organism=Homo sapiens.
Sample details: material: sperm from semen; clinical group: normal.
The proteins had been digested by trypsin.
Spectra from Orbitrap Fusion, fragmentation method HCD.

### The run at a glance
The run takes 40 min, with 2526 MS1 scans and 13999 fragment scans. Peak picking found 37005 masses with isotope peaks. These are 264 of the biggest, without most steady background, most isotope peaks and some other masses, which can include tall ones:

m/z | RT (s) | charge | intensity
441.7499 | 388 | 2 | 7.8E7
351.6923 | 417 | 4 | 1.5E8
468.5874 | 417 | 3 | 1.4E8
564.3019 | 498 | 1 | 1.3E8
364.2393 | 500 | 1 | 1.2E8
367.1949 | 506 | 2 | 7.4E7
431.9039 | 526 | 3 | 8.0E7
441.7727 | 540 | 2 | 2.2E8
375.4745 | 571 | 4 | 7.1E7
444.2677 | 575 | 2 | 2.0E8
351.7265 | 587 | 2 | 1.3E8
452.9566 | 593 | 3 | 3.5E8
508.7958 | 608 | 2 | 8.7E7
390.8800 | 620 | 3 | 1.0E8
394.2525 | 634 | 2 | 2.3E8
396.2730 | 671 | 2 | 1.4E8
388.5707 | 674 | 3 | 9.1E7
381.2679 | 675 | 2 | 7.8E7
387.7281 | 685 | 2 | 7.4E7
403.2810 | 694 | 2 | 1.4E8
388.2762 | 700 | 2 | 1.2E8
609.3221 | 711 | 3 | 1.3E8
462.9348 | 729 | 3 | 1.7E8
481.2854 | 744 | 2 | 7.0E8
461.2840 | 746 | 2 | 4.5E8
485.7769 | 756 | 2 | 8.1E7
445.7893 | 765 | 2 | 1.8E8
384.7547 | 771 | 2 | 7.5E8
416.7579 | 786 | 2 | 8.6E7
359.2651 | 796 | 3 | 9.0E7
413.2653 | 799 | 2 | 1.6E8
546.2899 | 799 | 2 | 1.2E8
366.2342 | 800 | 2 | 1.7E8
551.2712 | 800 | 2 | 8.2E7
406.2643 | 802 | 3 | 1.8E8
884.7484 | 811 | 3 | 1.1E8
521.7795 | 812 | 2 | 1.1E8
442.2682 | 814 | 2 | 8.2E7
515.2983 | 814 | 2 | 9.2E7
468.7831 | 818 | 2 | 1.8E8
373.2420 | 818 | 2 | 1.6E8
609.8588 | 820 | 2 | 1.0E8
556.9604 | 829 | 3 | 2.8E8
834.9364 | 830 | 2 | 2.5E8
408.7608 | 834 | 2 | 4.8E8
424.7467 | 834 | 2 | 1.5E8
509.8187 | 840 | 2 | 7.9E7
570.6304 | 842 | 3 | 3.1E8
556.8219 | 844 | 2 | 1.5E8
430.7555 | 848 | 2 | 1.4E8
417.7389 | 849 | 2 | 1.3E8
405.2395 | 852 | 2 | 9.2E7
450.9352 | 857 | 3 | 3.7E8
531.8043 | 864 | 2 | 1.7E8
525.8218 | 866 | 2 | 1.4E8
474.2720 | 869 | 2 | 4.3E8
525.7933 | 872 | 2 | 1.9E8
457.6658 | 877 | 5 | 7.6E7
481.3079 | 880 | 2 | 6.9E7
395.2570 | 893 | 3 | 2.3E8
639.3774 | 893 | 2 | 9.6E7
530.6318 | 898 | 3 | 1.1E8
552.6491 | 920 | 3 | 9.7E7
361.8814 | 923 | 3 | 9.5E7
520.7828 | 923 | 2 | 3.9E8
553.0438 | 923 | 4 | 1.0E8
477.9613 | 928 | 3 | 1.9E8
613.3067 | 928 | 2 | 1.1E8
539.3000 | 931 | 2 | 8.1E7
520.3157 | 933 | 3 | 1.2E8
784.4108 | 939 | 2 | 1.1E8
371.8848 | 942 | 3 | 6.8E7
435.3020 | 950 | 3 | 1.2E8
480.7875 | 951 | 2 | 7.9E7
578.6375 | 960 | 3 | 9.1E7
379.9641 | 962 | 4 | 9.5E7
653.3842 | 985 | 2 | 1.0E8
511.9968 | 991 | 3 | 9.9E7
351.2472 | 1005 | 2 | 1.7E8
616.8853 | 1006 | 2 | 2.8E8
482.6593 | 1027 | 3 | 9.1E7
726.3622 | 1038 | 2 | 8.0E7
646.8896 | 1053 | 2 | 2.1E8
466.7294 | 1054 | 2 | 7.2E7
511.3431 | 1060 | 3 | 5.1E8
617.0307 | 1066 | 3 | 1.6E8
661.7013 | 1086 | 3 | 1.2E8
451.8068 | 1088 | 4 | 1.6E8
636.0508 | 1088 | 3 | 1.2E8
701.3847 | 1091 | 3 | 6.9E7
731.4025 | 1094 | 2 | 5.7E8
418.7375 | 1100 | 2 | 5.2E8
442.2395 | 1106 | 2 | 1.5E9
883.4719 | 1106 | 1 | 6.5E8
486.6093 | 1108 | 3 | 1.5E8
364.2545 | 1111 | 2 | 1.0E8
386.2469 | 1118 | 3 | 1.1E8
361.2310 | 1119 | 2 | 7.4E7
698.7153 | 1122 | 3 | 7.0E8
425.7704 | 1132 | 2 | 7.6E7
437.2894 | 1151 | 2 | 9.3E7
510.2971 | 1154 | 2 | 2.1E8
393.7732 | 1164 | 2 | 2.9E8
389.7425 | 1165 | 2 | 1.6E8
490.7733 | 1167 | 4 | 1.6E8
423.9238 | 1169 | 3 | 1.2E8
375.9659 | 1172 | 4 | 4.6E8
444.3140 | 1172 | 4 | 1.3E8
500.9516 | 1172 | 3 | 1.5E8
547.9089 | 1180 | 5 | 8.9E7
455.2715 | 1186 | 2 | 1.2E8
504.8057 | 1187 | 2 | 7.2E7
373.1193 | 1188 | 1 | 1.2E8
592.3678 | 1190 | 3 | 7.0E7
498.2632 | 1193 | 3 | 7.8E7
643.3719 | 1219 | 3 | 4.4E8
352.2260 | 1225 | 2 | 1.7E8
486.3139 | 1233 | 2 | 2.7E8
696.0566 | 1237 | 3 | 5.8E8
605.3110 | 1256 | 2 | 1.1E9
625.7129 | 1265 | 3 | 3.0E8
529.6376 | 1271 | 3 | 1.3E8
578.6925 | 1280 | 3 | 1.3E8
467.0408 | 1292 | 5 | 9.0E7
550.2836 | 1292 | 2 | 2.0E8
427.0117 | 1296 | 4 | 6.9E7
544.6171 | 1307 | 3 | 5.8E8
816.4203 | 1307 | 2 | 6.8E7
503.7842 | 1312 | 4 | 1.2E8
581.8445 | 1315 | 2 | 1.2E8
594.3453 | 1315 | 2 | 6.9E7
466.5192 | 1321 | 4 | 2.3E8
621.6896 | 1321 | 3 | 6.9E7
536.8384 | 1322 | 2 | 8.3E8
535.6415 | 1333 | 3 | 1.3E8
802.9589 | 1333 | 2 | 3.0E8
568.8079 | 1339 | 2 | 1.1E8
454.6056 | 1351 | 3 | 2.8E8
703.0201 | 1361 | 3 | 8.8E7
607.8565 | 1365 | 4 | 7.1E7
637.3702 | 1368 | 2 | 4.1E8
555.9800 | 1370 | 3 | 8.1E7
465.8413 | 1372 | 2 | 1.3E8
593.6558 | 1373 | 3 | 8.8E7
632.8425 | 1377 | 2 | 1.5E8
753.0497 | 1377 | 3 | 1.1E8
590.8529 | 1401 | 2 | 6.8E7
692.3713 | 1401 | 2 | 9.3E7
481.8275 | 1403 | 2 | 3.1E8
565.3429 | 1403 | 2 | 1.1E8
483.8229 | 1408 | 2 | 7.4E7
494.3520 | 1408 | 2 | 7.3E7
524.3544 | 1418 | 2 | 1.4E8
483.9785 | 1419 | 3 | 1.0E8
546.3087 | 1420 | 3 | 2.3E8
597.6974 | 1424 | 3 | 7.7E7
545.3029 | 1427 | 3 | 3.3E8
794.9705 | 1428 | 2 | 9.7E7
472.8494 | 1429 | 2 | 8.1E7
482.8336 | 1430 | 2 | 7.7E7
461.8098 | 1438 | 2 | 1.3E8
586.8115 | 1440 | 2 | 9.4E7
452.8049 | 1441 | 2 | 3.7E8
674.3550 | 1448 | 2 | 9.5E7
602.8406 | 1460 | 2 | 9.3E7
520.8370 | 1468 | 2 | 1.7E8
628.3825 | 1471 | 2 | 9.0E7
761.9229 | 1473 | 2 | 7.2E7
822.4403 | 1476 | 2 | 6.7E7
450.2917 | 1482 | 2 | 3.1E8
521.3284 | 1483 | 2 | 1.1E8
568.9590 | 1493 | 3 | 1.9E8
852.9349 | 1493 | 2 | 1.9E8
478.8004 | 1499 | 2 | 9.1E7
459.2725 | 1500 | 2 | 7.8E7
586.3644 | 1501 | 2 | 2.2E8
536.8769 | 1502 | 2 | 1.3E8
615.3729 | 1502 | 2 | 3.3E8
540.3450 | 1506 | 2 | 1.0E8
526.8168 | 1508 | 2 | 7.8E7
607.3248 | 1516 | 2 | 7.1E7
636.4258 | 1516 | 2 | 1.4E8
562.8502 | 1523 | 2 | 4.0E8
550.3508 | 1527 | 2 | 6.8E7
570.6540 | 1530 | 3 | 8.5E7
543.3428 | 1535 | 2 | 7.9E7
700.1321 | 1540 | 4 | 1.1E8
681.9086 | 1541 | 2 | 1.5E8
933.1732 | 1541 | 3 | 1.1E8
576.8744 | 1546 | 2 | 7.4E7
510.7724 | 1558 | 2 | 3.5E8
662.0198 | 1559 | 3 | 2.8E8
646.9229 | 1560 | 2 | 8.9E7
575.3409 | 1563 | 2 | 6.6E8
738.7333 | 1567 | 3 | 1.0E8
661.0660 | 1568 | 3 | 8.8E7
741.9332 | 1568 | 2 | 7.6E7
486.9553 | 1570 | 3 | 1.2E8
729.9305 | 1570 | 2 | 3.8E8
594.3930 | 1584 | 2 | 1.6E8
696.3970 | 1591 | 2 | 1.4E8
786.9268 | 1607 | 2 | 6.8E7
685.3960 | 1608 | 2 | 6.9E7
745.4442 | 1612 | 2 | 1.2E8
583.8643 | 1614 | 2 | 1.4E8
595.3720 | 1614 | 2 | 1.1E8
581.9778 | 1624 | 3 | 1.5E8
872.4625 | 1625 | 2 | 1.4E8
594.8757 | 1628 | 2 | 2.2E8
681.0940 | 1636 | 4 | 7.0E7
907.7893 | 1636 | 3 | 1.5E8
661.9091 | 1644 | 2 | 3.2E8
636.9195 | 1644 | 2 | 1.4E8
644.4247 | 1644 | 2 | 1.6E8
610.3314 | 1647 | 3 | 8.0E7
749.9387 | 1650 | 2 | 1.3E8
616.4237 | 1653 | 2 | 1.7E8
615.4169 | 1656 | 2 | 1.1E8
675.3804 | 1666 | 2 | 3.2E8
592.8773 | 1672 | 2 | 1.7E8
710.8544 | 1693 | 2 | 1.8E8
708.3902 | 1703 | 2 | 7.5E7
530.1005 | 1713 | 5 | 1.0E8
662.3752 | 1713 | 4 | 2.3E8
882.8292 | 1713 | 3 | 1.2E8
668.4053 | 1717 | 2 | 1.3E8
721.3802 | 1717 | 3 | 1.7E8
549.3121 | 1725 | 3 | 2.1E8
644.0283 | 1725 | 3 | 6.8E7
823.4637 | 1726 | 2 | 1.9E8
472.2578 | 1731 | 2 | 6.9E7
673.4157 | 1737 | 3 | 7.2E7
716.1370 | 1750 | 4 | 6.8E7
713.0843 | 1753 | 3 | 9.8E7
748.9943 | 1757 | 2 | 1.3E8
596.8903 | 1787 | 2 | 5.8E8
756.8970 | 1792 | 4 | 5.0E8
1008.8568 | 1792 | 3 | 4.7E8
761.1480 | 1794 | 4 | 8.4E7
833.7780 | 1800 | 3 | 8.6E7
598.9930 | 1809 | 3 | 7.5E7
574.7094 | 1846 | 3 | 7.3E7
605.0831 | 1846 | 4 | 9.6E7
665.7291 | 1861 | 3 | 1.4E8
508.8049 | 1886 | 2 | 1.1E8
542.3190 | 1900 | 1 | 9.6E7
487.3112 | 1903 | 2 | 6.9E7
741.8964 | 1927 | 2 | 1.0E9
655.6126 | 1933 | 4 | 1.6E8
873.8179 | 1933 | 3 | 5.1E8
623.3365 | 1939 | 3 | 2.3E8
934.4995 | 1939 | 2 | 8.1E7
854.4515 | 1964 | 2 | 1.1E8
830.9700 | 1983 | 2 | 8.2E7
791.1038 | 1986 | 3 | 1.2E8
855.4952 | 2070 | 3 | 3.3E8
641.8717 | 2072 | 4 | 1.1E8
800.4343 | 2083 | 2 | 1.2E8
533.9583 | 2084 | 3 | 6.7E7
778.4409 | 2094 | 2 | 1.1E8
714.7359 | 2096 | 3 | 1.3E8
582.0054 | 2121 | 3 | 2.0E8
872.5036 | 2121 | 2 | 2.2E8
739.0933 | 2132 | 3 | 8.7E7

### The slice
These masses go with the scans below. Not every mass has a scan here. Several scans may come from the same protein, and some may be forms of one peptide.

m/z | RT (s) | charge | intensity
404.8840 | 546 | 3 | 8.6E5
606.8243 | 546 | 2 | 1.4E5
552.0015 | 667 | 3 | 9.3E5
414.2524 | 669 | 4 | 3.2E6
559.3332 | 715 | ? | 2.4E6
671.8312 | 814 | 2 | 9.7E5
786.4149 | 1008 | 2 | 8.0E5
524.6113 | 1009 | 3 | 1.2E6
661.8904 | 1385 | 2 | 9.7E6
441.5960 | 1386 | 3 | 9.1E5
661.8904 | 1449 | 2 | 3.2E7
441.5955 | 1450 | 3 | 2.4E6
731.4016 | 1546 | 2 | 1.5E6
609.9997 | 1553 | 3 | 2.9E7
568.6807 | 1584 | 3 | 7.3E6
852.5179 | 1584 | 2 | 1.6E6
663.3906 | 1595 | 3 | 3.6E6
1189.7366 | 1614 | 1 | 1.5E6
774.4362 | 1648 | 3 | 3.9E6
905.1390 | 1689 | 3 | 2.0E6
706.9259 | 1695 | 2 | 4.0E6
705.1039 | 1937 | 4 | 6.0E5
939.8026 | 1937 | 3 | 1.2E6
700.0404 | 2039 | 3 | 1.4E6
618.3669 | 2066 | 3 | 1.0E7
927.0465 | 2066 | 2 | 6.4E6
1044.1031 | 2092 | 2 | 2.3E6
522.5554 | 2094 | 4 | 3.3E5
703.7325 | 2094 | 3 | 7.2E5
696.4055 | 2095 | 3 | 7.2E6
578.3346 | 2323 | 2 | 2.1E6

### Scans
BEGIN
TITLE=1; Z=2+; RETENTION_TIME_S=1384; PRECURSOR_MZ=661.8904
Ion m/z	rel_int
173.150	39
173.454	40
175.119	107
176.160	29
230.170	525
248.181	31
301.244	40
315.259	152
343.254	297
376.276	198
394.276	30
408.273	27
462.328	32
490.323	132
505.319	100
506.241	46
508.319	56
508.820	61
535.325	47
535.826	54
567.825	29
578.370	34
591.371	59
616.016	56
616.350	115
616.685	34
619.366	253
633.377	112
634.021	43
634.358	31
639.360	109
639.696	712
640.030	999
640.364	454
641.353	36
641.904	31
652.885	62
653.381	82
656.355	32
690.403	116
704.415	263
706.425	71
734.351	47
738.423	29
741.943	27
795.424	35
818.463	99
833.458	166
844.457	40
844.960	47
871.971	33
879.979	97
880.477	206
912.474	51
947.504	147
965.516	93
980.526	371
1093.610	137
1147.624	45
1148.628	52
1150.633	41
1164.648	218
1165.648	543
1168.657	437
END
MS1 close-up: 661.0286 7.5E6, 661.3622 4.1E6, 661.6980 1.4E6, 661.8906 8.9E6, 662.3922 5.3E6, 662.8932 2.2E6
First choice: [TMT6plex]-LFEAQEK[TMT6plex], probability 0.99
Peak identities:
- whole tag, 230.17
- y(6), 980.53
- b(1), 343.25
- y(4), 704.42
- b(3), 619.37
- y(1), 376.28
- y(5), 833.46
- a(1), 315.26
- b(6), 947.50
- b(2), 490.32
- b(4), 690.40
- y(3)-NH3, 616.35
- y(3), 633.38
- y(2), 505.32
- b(5), 818.46
- prec-NH3++, 653.38
- prec-H2O++, 652.89
- a(3), 591.37
- a(2), 462.33

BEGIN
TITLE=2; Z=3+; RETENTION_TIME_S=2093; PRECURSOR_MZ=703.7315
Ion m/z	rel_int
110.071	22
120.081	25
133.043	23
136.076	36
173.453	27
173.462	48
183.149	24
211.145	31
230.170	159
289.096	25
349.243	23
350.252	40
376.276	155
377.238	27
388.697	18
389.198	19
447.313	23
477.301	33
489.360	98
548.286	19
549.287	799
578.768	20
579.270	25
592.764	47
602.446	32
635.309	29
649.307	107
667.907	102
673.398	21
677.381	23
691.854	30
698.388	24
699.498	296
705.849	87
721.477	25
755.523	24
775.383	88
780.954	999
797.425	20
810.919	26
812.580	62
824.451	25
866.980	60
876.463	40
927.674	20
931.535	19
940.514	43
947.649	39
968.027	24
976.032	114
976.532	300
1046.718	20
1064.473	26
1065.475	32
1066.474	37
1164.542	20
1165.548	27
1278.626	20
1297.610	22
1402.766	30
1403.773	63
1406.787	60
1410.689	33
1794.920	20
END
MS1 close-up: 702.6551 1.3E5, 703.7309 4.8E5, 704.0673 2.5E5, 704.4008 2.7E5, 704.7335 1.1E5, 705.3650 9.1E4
First choice: not identified

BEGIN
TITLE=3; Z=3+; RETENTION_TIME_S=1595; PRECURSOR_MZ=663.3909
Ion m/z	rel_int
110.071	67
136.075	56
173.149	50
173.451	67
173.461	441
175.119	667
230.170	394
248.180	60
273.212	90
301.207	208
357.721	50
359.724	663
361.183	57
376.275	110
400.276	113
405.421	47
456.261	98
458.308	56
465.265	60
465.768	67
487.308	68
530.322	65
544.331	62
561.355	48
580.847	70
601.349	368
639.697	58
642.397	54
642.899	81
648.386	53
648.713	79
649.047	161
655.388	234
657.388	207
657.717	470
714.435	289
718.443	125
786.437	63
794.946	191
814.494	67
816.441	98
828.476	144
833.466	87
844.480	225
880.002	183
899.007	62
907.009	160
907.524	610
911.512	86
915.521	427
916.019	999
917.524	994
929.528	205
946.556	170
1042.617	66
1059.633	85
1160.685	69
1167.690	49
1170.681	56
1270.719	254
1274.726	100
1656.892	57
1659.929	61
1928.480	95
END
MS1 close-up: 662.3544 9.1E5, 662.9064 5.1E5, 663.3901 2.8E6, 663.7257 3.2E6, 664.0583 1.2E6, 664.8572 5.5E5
First choice: [TMT6plex]-AVSNINTLLDK[TMT6plex]ADR, probability 0.99
Peak identities:
- y(1), 175.12
- y(4)++, 359.72
- b(13)++, 907.52
- prec-NH3+++, 657.72
- whole tag, 230.17
- b(4), 601.35
- b(5), 714.44
- b(10), 1270.72
- y(13)++, 844.48
- b(1), 301.21
- prec-H2O+++, 657.39
- b(7), 929.53
- y(12)++, 794.95
- y(6), 946.56
- b(6), 828.48
- y(4), 718.44
- b(2), 400.28
- y(9), 1274.73
- y(5)-NH3, 816.44
- a(1), 273.21
- y(5), 833.47
- b(7)-H2O, 911.51
- y(7), 1059.63
- y(8)++, 580.85
- y(8), 1160.69
- b(3), 487.31
- b(11)++, 814.49
- y(6)-NH3++ isotope, 465.77
- b(8), 1042.62
- y(7)++, 530.32
- y(12)-NH3++, 786.44
- b(13)-NH3++, 899.01
- int. DK[TMT6plex]A, 544.33
- y(6)-NH3++, 465.27
- y(3), 361.18

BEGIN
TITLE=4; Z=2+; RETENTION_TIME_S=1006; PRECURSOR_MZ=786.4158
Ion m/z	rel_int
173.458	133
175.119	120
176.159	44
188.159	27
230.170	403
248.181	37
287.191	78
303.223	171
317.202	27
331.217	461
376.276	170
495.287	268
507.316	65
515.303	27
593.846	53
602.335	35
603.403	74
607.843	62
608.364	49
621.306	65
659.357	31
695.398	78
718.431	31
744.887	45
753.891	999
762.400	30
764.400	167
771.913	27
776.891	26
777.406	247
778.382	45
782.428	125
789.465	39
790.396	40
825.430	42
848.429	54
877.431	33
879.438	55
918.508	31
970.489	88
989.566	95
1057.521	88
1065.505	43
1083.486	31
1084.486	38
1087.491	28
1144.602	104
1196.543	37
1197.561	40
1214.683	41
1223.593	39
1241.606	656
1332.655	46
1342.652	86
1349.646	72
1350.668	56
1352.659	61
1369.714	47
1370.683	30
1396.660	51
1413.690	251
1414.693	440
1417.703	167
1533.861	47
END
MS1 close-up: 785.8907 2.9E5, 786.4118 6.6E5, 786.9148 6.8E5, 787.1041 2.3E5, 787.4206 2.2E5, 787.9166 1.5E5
First choice: [TMT6plex]-TPSSGMSSTMK[TMT6plex], probability 0.99
Peak identities:
- y(10), 1241.61
- b(1), 331.22
- whole tag, 230.17
- prec-H2O++, 777.41
- a(1), 303.22
- y(1), 376.28
- y(5), 782.43
- y(8), 1057.52
- y(7), 970.49
- y(4), 695.40
- y(10)++, 621.31
- y(2), 507.32
- y(3), 608.36
- b(9), 1065.51
- b(6), 790.40
- y(10)-H2O, 1223.59
- b(10), 1196.54
- b(4), 602.34
- b(7), 877.43
- b(5), 659.36
- a(6), 762.40
- b(3), 515.30

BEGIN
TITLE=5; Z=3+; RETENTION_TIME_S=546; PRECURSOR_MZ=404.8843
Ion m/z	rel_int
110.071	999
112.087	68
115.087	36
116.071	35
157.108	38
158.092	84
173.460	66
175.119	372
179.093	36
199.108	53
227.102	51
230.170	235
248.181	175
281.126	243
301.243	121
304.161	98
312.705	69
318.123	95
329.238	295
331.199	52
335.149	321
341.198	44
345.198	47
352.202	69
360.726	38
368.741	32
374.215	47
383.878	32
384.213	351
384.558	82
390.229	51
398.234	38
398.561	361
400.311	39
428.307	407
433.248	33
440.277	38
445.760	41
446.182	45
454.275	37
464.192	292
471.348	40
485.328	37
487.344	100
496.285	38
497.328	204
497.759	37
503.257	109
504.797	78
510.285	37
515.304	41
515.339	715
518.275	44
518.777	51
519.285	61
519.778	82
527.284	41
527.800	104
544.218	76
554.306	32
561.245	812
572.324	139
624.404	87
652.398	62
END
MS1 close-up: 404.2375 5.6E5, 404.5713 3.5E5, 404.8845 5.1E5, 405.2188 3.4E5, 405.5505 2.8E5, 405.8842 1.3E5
First choice: [TMT6plex]-VVSHPEC[Carbamidomethyl]R, probability 0.99
Peak identities:
- imm. H, 110.07
- y(4), 561.25
- b(3), 515.34
- b(2), 428.31
- y(1), 175.12
- y(2), 335.15
- b(1), 329.24
- y(3), 464.19
- y(4)++, 281.13
- whole tag, 230.17
- b(3)-H2O, 497.33
- a(1), 301.24
- a(3), 487.34
- y(2)-NH3, 318.12
- a(4), 624.40
- y(1)-NH3, 158.09
- y(4)-NH3, 544.22
- imm. R-NH3, 112.09
- b(4), 652.40
- int. PE-CO, 199.11
- int. PE, 227.10
- y(3)-H2O, 446.18
- a(2), 400.31
- y(1)-H2O, 157.11

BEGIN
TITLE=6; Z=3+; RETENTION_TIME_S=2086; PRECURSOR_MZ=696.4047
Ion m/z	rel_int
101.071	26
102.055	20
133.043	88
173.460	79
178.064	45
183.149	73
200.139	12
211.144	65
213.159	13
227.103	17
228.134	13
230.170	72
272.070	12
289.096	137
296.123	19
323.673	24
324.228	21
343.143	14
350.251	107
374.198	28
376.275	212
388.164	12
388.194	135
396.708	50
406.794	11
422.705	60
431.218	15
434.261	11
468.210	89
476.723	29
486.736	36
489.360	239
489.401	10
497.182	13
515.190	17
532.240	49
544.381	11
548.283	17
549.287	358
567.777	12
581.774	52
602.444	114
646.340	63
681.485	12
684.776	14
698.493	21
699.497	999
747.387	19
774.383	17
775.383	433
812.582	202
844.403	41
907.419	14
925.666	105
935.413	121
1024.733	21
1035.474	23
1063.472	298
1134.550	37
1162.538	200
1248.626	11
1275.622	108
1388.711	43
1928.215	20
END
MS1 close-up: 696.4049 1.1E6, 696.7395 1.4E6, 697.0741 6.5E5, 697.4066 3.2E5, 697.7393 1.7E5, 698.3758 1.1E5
First choice: [TMT6plex]-FGDPEC[Carbamidomethyl]QVILPLLK[TMT6plex], probability 0.99
Peak identities:
- y(4), 699.50
- b(5), 775.38
- b(3), 549.29
- b(7), 1063.47
- y(2), 489.36
- y(1), 376.28
- y(5), 812.58
- b(8), 1162.54
- int. C[Carbamidomethyl]Q, 289.10
- b(6), 935.41
- y(3), 602.44
- b(9), 1275.62
- y(4)++, 350.25
- y(6), 925.67
- imm. C(cam), 133.04
- int. LP-CO, 183.15
- whole tag, 230.17
- int. LP, 211.14
- b(4), 646.34
- b(10), 1388.71
- a(8), 1134.55
- imm. Q, 101.07
- a(7), 1035.47
- y(7), 1024.73
- int. ILP, 324.23
- imm. E, 102.06
- a(5), 747.39
- int. PE, 227.10
- int. PEC[Carbamidomethyl]Q, 515.19
- a(6), 907.42
- int. VI, 213.16
- int. QV, 228.13
- y(4)-H2O, 681.49
- int. QV-CO, 200.14
- int. C[Carbamidomethyl]QV, 388.16
- y(5)++, 406.79
- b(2), 434.26

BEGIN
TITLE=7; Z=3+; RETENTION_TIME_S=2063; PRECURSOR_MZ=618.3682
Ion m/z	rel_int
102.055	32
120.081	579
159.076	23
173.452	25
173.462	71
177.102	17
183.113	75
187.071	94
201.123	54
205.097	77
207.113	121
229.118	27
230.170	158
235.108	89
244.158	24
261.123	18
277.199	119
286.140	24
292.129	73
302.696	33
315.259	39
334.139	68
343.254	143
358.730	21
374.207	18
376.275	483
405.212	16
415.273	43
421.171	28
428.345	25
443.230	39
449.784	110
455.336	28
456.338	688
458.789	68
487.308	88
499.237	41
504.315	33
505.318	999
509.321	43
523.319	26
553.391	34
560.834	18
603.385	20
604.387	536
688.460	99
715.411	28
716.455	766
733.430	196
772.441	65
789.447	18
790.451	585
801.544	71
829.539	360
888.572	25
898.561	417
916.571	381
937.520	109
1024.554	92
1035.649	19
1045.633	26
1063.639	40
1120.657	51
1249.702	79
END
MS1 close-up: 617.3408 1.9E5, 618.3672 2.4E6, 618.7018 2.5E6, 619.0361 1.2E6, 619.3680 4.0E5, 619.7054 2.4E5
First choice: [TMT6plex]-IIPYLSFGEVEK[TMT6plex], probability 0.99
Peak identities:
- y(2), 505.32
- b(4), 716.46
- b(2), 456.34
- y(5), 790.45
- imm. F, 120.08
- y(3), 604.39
- y(1), 376.28
- b(6)-H2O, 898.56
- b(6), 916.57
- b(5), 829.54
- y(4), 733.43
- whole tag, 230.17
- b(1), 343.25
- int. SF-CO, 207.11
- y(6), 937.52
- a(4), 688.46
- int. GE, 187.07
- y(7), 1024.55
- int. SF, 235.11
- y(2)-H2O, 487.31
- b(9), 1249.70
- int. FG, 205.10
- int. LS-H2O, 183.11
- int. SFG, 292.13
- a(5), 801.54
- int. FGE, 334.14
- y(5)-H2O, 772.44
- int. LS, 201.12
- b(8), 1120.66
- b(7), 1063.64
- a(1), 315.26
- b(3), 553.39
- y(3)++, 302.70
- imm. E, 102.06
- int. SFGE, 421.17
- int. EV, 229.12
- b(7)-H2O, 1045.63
- a(2), 428.35
- a(6), 888.57
- int. GEV, 286.14
- y(2)-H2O++, 244.16
- int. GE-CO, 159.08
- a(7), 1035.65
- int. PY, 261.12
- int. IPY, 374.21
- int. FG-CO, 177.10
- int. LSFG, 405.21

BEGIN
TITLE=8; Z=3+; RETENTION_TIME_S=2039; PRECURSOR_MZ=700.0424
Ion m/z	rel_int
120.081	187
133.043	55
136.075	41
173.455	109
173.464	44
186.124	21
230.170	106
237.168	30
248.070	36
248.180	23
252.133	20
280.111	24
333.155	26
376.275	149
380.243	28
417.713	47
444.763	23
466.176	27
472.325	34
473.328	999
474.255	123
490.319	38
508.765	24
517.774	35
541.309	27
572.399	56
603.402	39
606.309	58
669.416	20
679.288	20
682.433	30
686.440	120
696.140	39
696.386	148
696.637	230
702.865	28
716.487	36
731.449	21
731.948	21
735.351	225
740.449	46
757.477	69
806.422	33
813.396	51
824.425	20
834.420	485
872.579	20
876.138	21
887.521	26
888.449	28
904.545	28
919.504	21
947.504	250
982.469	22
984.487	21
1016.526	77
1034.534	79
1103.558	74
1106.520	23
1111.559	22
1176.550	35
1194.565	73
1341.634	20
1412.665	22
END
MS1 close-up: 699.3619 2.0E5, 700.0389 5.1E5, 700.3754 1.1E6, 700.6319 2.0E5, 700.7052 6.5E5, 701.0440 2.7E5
First choice: [TMT6plex]-NFDEVISC[Carbamidomethyl]FANVPK[TMT6plex], probability 0.99
Peak identities:
- y(2), 473.33
- b(5), 834.42
- b(6), 947.50
- b(4), 735.35
- imm. F, 120.08
- y(1), 376.28
- b(2)-NH3, 474.26
- y(4), 686.44
- whole tag, 230.17
- b(7), 1034.53
- b(7)-H2O, 1016.53
- b(8), 1194.57
- y(5), 757.48
- b(3), 606.31
- y(3), 572.40
- imm. C(cam), 133.04
- y(5)-NH3, 740.45
- int. SC[Carbamidomethyl], 248.07
- b(8)-H2O, 1176.55
- a(5), 806.42
- y(2)++, 237.17
- y(6), 904.55
- int. SC[Carbamidomethyl]FA, 466.18
- int. FAN, 333.16
- y(6)-NH3, 887.52
- b(10), 1412.67
- a(6), 919.50
- b(9), 1341.63
- y(4)-NH3, 669.42

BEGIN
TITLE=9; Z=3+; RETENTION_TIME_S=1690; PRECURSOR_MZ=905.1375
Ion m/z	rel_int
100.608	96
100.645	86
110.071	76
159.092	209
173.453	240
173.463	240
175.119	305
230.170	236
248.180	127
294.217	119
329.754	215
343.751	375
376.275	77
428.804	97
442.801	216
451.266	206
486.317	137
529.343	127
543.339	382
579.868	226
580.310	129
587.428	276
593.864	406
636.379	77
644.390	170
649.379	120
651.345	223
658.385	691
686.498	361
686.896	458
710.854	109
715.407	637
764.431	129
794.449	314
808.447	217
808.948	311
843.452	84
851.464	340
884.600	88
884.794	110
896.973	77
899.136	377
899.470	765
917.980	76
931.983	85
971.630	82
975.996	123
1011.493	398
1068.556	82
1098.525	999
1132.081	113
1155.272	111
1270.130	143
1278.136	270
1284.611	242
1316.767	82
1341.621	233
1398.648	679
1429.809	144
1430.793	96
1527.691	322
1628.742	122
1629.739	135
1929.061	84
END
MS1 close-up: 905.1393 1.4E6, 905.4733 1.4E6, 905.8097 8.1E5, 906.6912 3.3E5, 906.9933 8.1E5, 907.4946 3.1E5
First choice: [TMT6plex]-K[TMT6plex]VPTSNTEGGWSC[Carbamidomethyl]SLAEYIR, probability 0.99
Peak identities:
- y(9), 1098.53
- prec-NH3+++, 899.47
- b(8)++, 658.39
- y(12), 1398.65
- b(10)++, 715.41
- b(9)++, 686.90
- b(7)++, 593.86
- y(8), 1011.49
- b(6)++, 543.34
- prec-H2O+++, 899.14
- b(2)++, 343.75
- b(2), 686.50
- y(7), 851.46
- y(13), 1527.69
- b(11)++ isotope, 808.95
- y(1), 175.12
- b(1), 587.43
- y(10), 1284.61
- whole tag, 230.17
- y(11), 1341.62
- y(5), 651.35
- b(11)++, 808.45
- b(4)++, 442.80
- imm. W, 159.09
- y(3), 451.27
- b(10), 1429.81
- b(5)++, 486.32
- y(14) isotope, 1629.74
- y(6), 764.43
- y(4), 580.31
- y(14), 1628.74
- b(8)-H2O++, 649.38
- b(1)++, 294.22
- b(17)++, 1132.08
- b(4), 884.60
- b(13)++, 931.98
- b(12)-NH3++, 843.45
- b(5), 971.63

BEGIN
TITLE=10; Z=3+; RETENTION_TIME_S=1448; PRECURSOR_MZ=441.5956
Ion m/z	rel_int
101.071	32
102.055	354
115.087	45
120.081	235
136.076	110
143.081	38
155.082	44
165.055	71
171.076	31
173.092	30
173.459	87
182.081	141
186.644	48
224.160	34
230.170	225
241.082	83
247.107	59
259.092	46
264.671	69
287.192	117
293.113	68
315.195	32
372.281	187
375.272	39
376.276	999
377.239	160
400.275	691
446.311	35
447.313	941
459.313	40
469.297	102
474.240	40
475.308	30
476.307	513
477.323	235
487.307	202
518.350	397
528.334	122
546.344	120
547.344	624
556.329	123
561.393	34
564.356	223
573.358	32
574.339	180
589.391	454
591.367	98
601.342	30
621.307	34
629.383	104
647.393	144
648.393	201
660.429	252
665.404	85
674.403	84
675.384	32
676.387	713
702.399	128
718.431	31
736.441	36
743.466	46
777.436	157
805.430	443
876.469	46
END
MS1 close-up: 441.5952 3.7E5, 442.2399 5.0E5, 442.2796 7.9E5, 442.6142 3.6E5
First choice: [TMT6plex]-GLFEEAAK[TMT6plex], probability 0.99
Peak identities:
- y(1), 376.28
- y(2), 447.31
- b(4), 676.39
- b(2), 400.28
- b(3), 547.34
- b(5), 805.43
- y(3), 518.35
- imm. E, 102.06
- imm. F, 120.08
- whole tag, 230.17
- a(4), 648.39
- a(2), 372.28
- a(5), 777.44
- y(4), 647.39
- b(1), 287.19
- y(4)-H2O, 629.38
- int. EE-H2O, 241.08
- b(6), 876.47
- int. EE, 259.09
- int. AA-CO, 115.09
- int. AA, 143.08
- y(2)++, 224.16
- y(4)-H2O++, 315.20

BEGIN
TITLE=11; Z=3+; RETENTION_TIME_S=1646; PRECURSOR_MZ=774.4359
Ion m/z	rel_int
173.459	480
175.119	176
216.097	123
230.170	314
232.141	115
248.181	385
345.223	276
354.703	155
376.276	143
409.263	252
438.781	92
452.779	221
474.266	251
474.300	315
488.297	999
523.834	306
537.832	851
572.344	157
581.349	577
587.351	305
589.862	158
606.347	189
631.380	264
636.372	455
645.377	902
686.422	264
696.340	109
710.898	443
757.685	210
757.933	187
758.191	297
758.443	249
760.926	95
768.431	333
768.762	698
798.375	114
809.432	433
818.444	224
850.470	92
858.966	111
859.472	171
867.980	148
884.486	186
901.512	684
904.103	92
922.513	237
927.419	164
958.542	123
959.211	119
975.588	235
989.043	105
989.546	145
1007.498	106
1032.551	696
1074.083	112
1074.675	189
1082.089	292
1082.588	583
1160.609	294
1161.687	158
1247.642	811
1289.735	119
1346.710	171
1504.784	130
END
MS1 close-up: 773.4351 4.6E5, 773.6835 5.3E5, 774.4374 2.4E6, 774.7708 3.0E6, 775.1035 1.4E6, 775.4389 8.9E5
First choice: [TMT6plex]-K[TMT6plex]TESAVSQMQSVIELGR, probability 0.99
Peak identities:
- b(5)++, 488.30
- b(8)++, 645.38
- b(6)++, 537.83
- y(11), 1247.64
- prec-NH3+++, 768.76
- y(9), 1032.55
- y(8), 901.51
- b(7)++, 581.35
- b(8)-H2O++, 636.37
- b(9)++, 710.90
- b(11)-H2O++, 809.43
- prec-H2O+++, 768.43
- whole tag, 230.17
- y(5), 587.35
- y(10), 1160.61
- y(3), 345.22
- y(6), 686.42
- b(3)++, 409.26
- y(4), 474.27
- b(5), 975.59
- b(11)++, 818.44
- b(4)++, 452.78
- y(8)-NH3, 884.49
- y(1), 175.12
- b(12)-H2O++ isotope, 859.47
- y(12), 1346.71
- b(7), 1161.69
- b(7)-H2O++, 572.34
- b(12)++, 867.98
- b(14)++ isotope, 989.55
- y(14), 1504.78
- int. SQ, 216.10
- y(2), 232.14
- b(12)-H2O++, 858.97
- b(14)++, 989.04

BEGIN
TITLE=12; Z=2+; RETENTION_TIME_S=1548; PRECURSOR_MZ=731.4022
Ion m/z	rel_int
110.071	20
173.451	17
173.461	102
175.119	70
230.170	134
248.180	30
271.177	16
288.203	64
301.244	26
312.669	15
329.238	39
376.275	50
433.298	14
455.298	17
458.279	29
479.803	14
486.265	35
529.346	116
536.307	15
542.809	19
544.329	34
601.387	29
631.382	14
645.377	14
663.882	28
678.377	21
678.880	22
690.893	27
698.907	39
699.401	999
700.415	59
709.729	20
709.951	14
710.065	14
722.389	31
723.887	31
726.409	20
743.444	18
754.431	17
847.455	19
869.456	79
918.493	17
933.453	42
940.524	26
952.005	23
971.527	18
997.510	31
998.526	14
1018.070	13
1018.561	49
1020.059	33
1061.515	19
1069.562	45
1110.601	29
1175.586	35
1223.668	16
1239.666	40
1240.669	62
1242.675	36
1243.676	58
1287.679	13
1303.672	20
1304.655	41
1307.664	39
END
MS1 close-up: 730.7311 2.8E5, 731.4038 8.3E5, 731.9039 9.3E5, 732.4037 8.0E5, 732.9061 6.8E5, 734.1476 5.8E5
First choice: [TMT6plex]-VENM[Oxidation]VDQLLR, probability 0.99
Peak identities:
- prec-CH4SO++, 699.40
- whole tag, 230.17
- y(4), 529.35
- b(6)-CH4SO, 869.46
- y(1), 175.12
- y(2), 288.20
- y(9)-CH4SO, 1069.56
- b(6), 933.45
- b(1), 329.24
- a(3), 544.33
- prec-H2O++, 722.39
- b(7)-CH4SO, 997.51
- b(8)-CH4SO, 1110.60
- b(2), 458.28
- a(1), 301.24
- y(8)-CH4SO, 940.52
- y(6)-NH3, 726.41
- b(7), 1061.52
- y(6), 743.44
- b(5)-CH4SO, 754.43
- y(2)-NH3, 271.18
- b(9), 1287.68

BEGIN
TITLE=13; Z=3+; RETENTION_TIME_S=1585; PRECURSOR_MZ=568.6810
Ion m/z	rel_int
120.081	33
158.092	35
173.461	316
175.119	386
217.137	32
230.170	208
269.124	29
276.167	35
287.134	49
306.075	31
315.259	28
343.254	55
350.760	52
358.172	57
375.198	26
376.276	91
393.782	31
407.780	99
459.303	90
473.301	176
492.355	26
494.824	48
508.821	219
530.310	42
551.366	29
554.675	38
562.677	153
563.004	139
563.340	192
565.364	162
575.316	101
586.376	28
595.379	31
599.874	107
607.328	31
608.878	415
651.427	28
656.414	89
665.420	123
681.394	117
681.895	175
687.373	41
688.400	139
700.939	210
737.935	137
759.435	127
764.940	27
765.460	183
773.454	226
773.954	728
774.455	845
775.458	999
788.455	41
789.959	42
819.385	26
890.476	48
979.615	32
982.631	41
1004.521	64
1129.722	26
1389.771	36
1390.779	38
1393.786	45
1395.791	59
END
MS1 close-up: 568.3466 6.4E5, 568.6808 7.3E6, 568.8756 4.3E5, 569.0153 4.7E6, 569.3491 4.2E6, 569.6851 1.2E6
First choice: [TMT6plex]-LK[TMT6plex]NMALSIAER, probability 0.99
Peak identities:
- b(7)++, 608.88
- y(1), 175.12
- b(5)++, 508.82
- b(9)++, 700.94
- whole tag, 230.17
- prec-NH3+++ isotope, 563.34
- b(10)++, 765.46
- b(4)++, 473.30
- y(10)++ isotope, 681.90
- b(6)++, 565.36
- prec-H2O+++, 562.68
- y(6), 688.40
- prec-NH3+++, 563.00
- y(7), 759.44
- b(8)++, 665.42
- y(10)++, 681.39
- b(7)-H2O++, 599.87
- y(5), 575.32
- b(3)++, 407.78
- b(8)-H2O++, 656.41
- y(9), 1004.52
- y(3)-NH3, 358.17
- b(1), 343.25
- b(2)++, 350.76
- y(2)-NH3, 287.13
- y(8), 890.48
- y(1)-NH3, 158.09
- a(1), 315.26
- y(3), 375.20
- b(6), 1129.72

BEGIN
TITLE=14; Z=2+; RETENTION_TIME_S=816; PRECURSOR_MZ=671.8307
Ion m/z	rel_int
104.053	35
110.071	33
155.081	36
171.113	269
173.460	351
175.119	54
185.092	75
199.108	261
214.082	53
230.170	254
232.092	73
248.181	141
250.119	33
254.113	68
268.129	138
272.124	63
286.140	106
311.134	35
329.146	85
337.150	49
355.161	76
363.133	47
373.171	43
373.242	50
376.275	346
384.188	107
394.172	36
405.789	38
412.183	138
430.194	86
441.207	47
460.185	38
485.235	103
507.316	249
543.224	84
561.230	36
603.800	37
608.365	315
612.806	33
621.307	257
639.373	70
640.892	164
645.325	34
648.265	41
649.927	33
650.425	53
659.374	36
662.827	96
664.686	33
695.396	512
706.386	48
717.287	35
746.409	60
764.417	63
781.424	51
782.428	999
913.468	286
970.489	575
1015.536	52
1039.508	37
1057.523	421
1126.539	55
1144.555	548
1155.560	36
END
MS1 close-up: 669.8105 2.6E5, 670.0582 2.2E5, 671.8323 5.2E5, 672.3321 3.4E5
Against scan 4, this peptide measures about 229.17 Da lighter. Shared peaks include that scan's y(1), y(2), y(3), y(4), y(5), y(7), y(8) and y(10)++. Moved by the same mass: that scan's b(3) to 286.14, b(4) to 373.17, b(5) to 430.19, b(6) to 561.23, b(7) to 648.27.
First choice: TPSSGMSSTMK[TMT6plex], probability 0.99
Peak identities:
- y(5), 782.43
- y(7), 970.49
- y(9), 1144.56
- y(4), 695.40
- y(8), 1057.52
- y(1), 376.28
- y(3), 608.37
- y(6), 913.47
- a(2), 171.11
- b(2), 199.11
- y(10)++, 621.31
- whole tag, 230.17
- y(2), 507.32
- b(5)-H2O, 412.18
- b(3)-H2O, 268.13
- b(3), 286.14
- prec-H2O++, 662.83
- b(5), 430.19
- int. PSSG, 329.15
- b(6)-H2O, 543.22
- b(4)-H2O, 355.16
- int. PS, 185.09
- int. SSG, 232.09
- int. PSS-H2O, 254.11
- int. PSS, 272.12
- y(5)-H2O, 764.42
- y(9)-H2O, 1126.54
- int. SSG-H2O, 214.08
- int. SSGM, 363.13
- b(4), 373.17
- b(7), 648.27
- int. PSSGM, 460.19
- y(8)-H2O, 1039.51
- b(6), 561.23
- b(8)-H2O, 717.29
- imm. M, 104.05

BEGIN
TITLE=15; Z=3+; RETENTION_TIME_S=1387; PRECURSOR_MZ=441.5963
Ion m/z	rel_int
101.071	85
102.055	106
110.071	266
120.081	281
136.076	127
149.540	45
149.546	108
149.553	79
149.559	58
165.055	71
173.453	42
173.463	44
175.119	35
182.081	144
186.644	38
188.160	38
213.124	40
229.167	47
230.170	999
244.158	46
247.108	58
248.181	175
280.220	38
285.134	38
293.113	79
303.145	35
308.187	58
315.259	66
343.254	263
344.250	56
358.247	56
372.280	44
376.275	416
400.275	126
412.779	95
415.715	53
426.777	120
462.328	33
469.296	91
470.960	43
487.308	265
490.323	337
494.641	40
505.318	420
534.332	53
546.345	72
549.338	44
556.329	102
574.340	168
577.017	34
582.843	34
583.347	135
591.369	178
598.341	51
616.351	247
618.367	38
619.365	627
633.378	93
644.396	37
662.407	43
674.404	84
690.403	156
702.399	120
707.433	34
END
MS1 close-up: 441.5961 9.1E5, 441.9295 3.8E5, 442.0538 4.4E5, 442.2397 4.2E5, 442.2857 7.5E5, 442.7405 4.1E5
The same neutral mass as scan 1, at another charge and at about the same time. The peaks in common include that scan's b(1), b(2), b(3), b(4), y(1), y(2) and y(3).
First choice: [TMT6plex]-LFEAQEK[TMT6plex], probability 0.99
Peak identities:
- whole tag, 230.17
- b(3), 619.37
- y(2), 505.32
- y(1), 376.28
- b(2), 490.32
- imm. F, 120.08
- y(2)-H2O, 487.31
- b(1), 343.25
- y(3)-NH3, 616.35
- a(3), 591.37
- b(4), 690.40
- imm. E, 102.06
- y(3), 633.38
- imm. Q, 101.07
- a(1), 315.26
- y(3)-H2O++, 308.19
- y(2)-H2O++, 244.16
- a(4), 662.41
- a(2), 462.33

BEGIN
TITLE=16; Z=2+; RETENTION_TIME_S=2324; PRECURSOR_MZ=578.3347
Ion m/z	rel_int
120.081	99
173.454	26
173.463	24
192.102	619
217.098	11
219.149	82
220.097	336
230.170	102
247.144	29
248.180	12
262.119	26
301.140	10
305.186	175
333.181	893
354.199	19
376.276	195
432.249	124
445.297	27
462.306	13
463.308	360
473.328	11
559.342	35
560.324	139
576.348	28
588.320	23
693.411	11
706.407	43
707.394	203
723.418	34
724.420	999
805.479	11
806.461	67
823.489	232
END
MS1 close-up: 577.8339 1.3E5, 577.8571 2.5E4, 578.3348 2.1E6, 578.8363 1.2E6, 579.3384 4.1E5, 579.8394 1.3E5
First choice: no confident match

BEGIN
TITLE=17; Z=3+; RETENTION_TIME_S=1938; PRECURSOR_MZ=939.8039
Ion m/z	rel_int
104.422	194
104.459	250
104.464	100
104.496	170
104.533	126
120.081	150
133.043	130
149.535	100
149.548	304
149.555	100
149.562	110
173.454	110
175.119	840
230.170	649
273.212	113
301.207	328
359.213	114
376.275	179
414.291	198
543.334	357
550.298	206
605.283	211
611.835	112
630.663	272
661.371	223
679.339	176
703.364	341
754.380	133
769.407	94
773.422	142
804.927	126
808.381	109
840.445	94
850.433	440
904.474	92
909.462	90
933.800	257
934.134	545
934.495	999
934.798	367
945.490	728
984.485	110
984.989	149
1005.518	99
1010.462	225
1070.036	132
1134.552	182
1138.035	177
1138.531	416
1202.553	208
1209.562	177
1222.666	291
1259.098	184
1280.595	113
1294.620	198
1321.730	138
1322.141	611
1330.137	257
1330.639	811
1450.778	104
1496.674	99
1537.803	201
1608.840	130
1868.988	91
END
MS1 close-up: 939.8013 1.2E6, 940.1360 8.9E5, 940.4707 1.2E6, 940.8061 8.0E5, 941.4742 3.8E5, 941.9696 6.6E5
First choice: [TMT6plex]-ALEC[Carbamidomethyl]FC[Carbamidomethyl]QAASEVGK[TMT6plex]EEFLDR, probability 0.99
Peak identities:
- y(1), 175.12
- whole tag, 230.17
- b(19)++, 1322.14
- prec-NH3+++, 934.13
- b(5), 850.43
- b(7), 1138.53
- b(3), 543.33
- b(4), 703.36
- b(1), 301.21
- y(8), 1222.67
- prec-H2O+++, 933.80
- b(6), 1010.46
- y(9)++, 661.37
- y(18)++, 1202.55
- y(4), 550.30
- y(11), 1537.80
- b(2), 414.29
- y(19)++, 1259.10
- b(16)++, 1134.55
- b(8), 1209.56
- y(17)++, 1138.04
- y(5), 679.34
- imm. F, 120.08
- y(15)++ isotope, 984.99
- y(9), 1321.73
- b(15)++, 1070.04
- y(12), 1608.84
- imm. C(cam), 133.04
- y(12)++, 804.93
- a(1), 273.21
- b(9), 1280.60
- y(8)++, 611.84
- y(15)++, 984.49
- y(6), 808.38
- y(10), 1450.78
- b(14)++, 1005.52
- b(11), 1496.67
- y(13)++, 840.45
- y(11)++, 769.41
- y(14)++, 904.47

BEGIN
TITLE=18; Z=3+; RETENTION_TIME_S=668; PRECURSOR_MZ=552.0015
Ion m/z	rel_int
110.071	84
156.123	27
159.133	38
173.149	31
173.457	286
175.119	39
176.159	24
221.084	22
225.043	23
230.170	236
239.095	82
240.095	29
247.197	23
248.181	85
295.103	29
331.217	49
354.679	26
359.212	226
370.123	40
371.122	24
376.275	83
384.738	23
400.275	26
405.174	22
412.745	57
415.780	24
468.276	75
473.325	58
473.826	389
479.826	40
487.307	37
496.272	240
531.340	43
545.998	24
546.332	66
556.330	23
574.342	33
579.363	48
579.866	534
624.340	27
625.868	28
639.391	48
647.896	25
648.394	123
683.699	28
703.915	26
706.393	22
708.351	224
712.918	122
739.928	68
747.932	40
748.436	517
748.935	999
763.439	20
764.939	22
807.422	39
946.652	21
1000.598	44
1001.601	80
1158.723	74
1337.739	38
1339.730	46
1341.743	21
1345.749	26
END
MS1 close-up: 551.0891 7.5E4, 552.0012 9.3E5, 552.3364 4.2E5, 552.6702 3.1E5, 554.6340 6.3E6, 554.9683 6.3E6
First choice: [TMT6plex]-EHPDVNK[TMT6plex]K[TMT6plex], probability 0.99
Peak identities:
- y(6)++, 579.87
- y(4)++, 473.83
- b(2), 496.27
- whole tag, 230.17
- b(1), 359.21
- b(4), 708.35
- y(7)++, 648.39
- imm. H, 110.07
- y(1), 376.28
- a(2), 468.28
- y(6), 1158.72
- a(1), 331.22
- y(7)-H2O++, 639.39
- y(5)++, 531.34
- b(5), 807.42
- b(4)++, 354.68
- y(3)-NH3++, 415.78
- prec-H2O+++, 546.00
- y(4), 946.65

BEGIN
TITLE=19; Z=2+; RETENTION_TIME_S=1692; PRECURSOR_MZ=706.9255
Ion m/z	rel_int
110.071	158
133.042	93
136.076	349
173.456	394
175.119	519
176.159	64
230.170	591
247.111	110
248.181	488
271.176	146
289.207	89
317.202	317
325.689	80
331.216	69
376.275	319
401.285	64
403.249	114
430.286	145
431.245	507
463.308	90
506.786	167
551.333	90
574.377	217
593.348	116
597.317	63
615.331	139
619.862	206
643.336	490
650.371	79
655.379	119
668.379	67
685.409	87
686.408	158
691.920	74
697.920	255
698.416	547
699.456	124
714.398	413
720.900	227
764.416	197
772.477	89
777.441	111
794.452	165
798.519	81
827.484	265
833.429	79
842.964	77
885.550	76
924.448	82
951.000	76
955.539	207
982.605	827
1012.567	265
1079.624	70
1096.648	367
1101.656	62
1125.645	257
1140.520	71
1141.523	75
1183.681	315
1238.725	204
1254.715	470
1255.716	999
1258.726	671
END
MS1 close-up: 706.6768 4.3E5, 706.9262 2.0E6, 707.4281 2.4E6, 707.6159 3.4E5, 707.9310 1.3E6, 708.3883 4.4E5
First choice: [TMT6plex]-SNPSVLQGLLR, probability 0.99
Peak identities:
- y(9), 982.61
- whole tag, 230.17
- prec-NH3++, 698.42
- y(1), 175.12
- b(2), 431.25
- b(5), 714.40
- y(10), 1096.65
- b(1), 317.20
- b(6), 827.48
- b(8), 1012.57
- b(9), 1125.65
- prec-H2O++, 697.92
- b(7), 955.54
- b(10), 1238.73
- a(5), 686.41
- y(2)-NH3, 271.18
- b(4), 615.33
- y(6), 699.46
- a(2), 403.25
- a(1), 289.21
- y(7), 798.52
- y(8), 885.55
- y(10)-NH3, 1079.62
- y(3), 401.29
- b(4)-H2O, 597.32

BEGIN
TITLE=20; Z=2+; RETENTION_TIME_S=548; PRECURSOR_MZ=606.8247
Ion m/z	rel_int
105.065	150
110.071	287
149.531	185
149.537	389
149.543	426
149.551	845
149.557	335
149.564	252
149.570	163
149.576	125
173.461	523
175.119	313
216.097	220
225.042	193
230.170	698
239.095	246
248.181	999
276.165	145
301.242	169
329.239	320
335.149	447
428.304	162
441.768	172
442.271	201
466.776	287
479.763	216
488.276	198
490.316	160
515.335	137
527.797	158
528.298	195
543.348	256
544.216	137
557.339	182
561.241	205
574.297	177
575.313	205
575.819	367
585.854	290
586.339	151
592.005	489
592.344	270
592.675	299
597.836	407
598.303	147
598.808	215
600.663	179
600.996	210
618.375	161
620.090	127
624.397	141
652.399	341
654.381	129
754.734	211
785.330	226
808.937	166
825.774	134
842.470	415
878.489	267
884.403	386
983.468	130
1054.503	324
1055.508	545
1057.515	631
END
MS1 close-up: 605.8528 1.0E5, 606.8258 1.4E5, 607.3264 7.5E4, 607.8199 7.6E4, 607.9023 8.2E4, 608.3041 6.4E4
Same neutral mass as scan 5, in a different charge state and at about the same time. Recurring here: that scan's b(1), b(2), b(3), b(4), y(1), y(2) and y(4).
First choice: [TMT6plex]-VVSHPEC[Carbamidomethyl]R, probability 0.99
Peak identities:
- whole tag, 230.17
- y(2), 335.15
- y(7), 884.40
- b(4), 652.40
- b(1), 329.24
- y(1), 175.12
- imm. H, 110.07
- b(6), 878.49
- y(6), 785.33
- prec-NH3++ isotope, 598.81
- y(4), 561.24
- a(1), 301.24
- b(2), 428.30
- prec-NH3++, 598.30
- a(4), 624.40
- b(3), 515.34
- y(4)-NH3, 544.22

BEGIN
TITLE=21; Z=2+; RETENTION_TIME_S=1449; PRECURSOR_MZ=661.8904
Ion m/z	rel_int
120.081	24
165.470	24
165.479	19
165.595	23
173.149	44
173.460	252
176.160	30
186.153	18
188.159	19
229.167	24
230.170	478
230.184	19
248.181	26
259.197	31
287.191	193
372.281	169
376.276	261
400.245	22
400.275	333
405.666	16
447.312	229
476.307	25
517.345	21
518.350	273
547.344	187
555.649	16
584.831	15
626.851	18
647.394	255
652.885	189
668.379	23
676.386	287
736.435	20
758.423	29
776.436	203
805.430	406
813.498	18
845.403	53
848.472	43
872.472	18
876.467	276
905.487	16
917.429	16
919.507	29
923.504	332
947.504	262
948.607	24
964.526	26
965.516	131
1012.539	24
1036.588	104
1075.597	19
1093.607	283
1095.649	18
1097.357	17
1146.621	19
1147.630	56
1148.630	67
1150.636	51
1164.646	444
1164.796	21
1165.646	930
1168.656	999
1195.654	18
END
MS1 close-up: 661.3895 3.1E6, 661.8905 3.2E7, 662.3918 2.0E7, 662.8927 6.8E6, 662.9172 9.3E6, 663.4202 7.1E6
The same neutral mass as scan 10, in a different charge state and at about the same time. Recurring here: scan 10's b(3), b(4), b(5), b(6), y(1), y(2), y(3) and y(4).
First choice: [TMT6plex]-GLFEEAAK[TMT6plex], probability 0.99
Peak identities:
- whole tag, 230.17
- b(5), 805.43
- b(2), 400.28
- y(6), 923.50
- b(4), 676.39
- b(6), 876.47
- y(3), 518.35
- b(7), 947.50
- y(1), 376.28
- y(4), 647.39
- y(2), 447.31
- y(5), 776.44
- b(1), 287.19
- prec-H2O++, 652.89
- b(3), 547.34
- a(2), 372.28
- y(7), 1036.59
- a(6), 848.47
- a(1), 259.20
- a(7), 919.51
- y(5)-H2O, 758.42
- imm. F, 120.08
- y(6)-H2O, 905.49

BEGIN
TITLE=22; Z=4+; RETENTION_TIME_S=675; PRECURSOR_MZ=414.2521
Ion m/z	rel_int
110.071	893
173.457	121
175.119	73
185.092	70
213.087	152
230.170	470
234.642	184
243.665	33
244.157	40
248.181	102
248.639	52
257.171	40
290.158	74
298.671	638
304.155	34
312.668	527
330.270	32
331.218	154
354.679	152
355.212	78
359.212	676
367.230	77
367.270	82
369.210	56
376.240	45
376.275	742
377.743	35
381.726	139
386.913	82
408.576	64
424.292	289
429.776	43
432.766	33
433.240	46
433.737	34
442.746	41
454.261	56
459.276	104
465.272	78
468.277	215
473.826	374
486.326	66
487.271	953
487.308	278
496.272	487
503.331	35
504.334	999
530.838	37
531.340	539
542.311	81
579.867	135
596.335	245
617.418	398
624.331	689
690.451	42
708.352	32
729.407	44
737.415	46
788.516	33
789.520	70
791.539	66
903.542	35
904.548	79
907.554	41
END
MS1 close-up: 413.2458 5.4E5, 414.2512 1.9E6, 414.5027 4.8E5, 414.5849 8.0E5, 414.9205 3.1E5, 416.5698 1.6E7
Same neutral mass as scan 18, at another charge and at about the same time. Recurring here: scan 18's b(1), b(2), b(4), b(4)++, y(1), y(4)++, y(5)++ and y(6)++.
First choice: [TMT6plex]-EHPDVNK[TMT6plex]K[TMT6plex], probability 0.99
Peak identities:
- imm. H, 110.07
- y(1), 376.28
- b(1), 359.21
- y(5)++, 531.34
- b(2), 496.27
- whole tag, 230.17
- y(4)++, 473.83
- y(3)++, 424.29
- a(2), 468.28
- a(1), 331.22
- b(4)++, 354.68
- y(6)++, 579.87
- y(6)+++, 386.91
- y(2)++, 367.27
- b(2)++, 248.64
- b(4), 708.35

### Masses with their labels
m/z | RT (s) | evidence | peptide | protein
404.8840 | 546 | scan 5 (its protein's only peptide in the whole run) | [TMT6plex]-VVSHPEC[Carbamidomethyl]R | RACGAP1 (rests on one peptide)
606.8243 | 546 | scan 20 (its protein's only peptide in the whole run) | [TMT6plex]-VVSHPEC[Carbamidomethyl]R | RACGAP1 (rests on one peptide)
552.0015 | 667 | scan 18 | [TMT6plex]-EHPDVNK[TMT6plex]K[TMT6plex] | UBR4
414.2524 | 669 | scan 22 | [TMT6plex]-EHPDVNK[TMT6plex]K[TMT6plex] | UBR4
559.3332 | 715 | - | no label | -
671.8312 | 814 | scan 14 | TPSSGMSSTMK[TMT6plex] | UBR4
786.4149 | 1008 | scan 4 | [TMT6plex]-TPSSGMSSTMK[TMT6plex] | UBR4
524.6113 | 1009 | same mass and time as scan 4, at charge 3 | [TMT6plex]-TPSSGMSSTMK[TMT6plex] | UBR4
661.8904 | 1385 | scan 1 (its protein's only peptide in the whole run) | [TMT6plex]-LFEAQEK[TMT6plex] | CARS1 (rests on one peptide)
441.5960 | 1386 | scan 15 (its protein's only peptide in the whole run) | [TMT6plex]-LFEAQEK[TMT6plex] | CARS1 (rests on one peptide)
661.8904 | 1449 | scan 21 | [TMT6plex]-GLFEEAAK[TMT6plex] | NUP93
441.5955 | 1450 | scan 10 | [TMT6plex]-GLFEEAAK[TMT6plex] | NUP93
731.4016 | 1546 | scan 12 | [TMT6plex]-VENM[Oxidation]VDQLLR | IARS1
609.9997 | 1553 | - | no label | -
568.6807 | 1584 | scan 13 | [TMT6plex]-LK[TMT6plex]NMALSIAER | NUP93
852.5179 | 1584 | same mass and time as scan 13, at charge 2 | [TMT6plex]-LK[TMT6plex]NMALSIAER | NUP93
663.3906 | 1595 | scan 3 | [TMT6plex]-AVSNINTLLDK[TMT6plex]ADR | UBR4
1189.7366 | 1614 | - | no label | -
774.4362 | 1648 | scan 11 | [TMT6plex]-K[TMT6plex]TESAVSQMQSVIELGR | IARS1
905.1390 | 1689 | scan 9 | [TMT6plex]-K[TMT6plex]VPTSNTEGGWSC[Carbamidomethyl]SLAEYIR | UBR4
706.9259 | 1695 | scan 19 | [TMT6plex]-SNPSVLQGLLR | UBR4
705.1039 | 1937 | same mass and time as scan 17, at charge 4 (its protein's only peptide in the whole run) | [TMT6plex]-ALEC[Carbamidomethyl]FC[Carbamidomethyl]QAASEVGK[TMT6plex]EEFLDR | NUP160 (rests on one peptide)
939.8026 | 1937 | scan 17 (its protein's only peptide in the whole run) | [TMT6plex]-ALEC[Carbamidomethyl]FC[Carbamidomethyl]QAASEVGK[TMT6plex]EEFLDR | NUP160 (rests on one peptide)
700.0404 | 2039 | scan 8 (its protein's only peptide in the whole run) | [TMT6plex]-NFDEVISC[Carbamidomethyl]FANVPK[TMT6plex] | ACACB (rests on one peptide)
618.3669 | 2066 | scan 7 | [TMT6plex]-IIPYLSFGEVEK[TMT6plex] | UBR4
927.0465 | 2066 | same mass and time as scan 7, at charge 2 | [TMT6plex]-IIPYLSFGEVEK[TMT6plex] | UBR4
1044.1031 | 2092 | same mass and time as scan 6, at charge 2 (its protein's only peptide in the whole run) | [TMT6plex]-FGDPEC[Carbamidomethyl]QVILPLLK[TMT6plex] | GART (rests on one peptide)
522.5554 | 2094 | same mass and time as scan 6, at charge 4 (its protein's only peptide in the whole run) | [TMT6plex]-FGDPEC[Carbamidomethyl]QVILPLLK[TMT6plex] | GART (rests on one peptide)
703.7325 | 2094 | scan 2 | no label | -
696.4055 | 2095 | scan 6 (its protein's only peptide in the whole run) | [TMT6plex]-FGDPEC[Carbamidomethyl]QVILPLLK[TMT6plex] | GART (rests on one peptide)
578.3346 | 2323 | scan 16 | no label | -

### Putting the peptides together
- Scans 3, 4, 7, 9, 14, 18, 19 and 22: 6 peptides of E3 ubiquitin-protein ligase UBR4 (UBR4, Q5T4S7). These scans cover residues 1731-1741, 3735-3748, 4608-4630, 4773-4780 and 5109-5128 of its 5183 residues.
- Scans 10, 13 and 21: 2 peptides of Nuclear pore complex protein Nup93 (NUP93, Q8N1F7). These scans cover residues 620-627 and 663-673 of its 819 residues.
- Scans 11 and 12: 2 peptides of Isoleucine--tRNA ligase, cytoplasmic (IARS1, P41252). These scans cover residues 419-428 and 817-833 of its 1262 residues.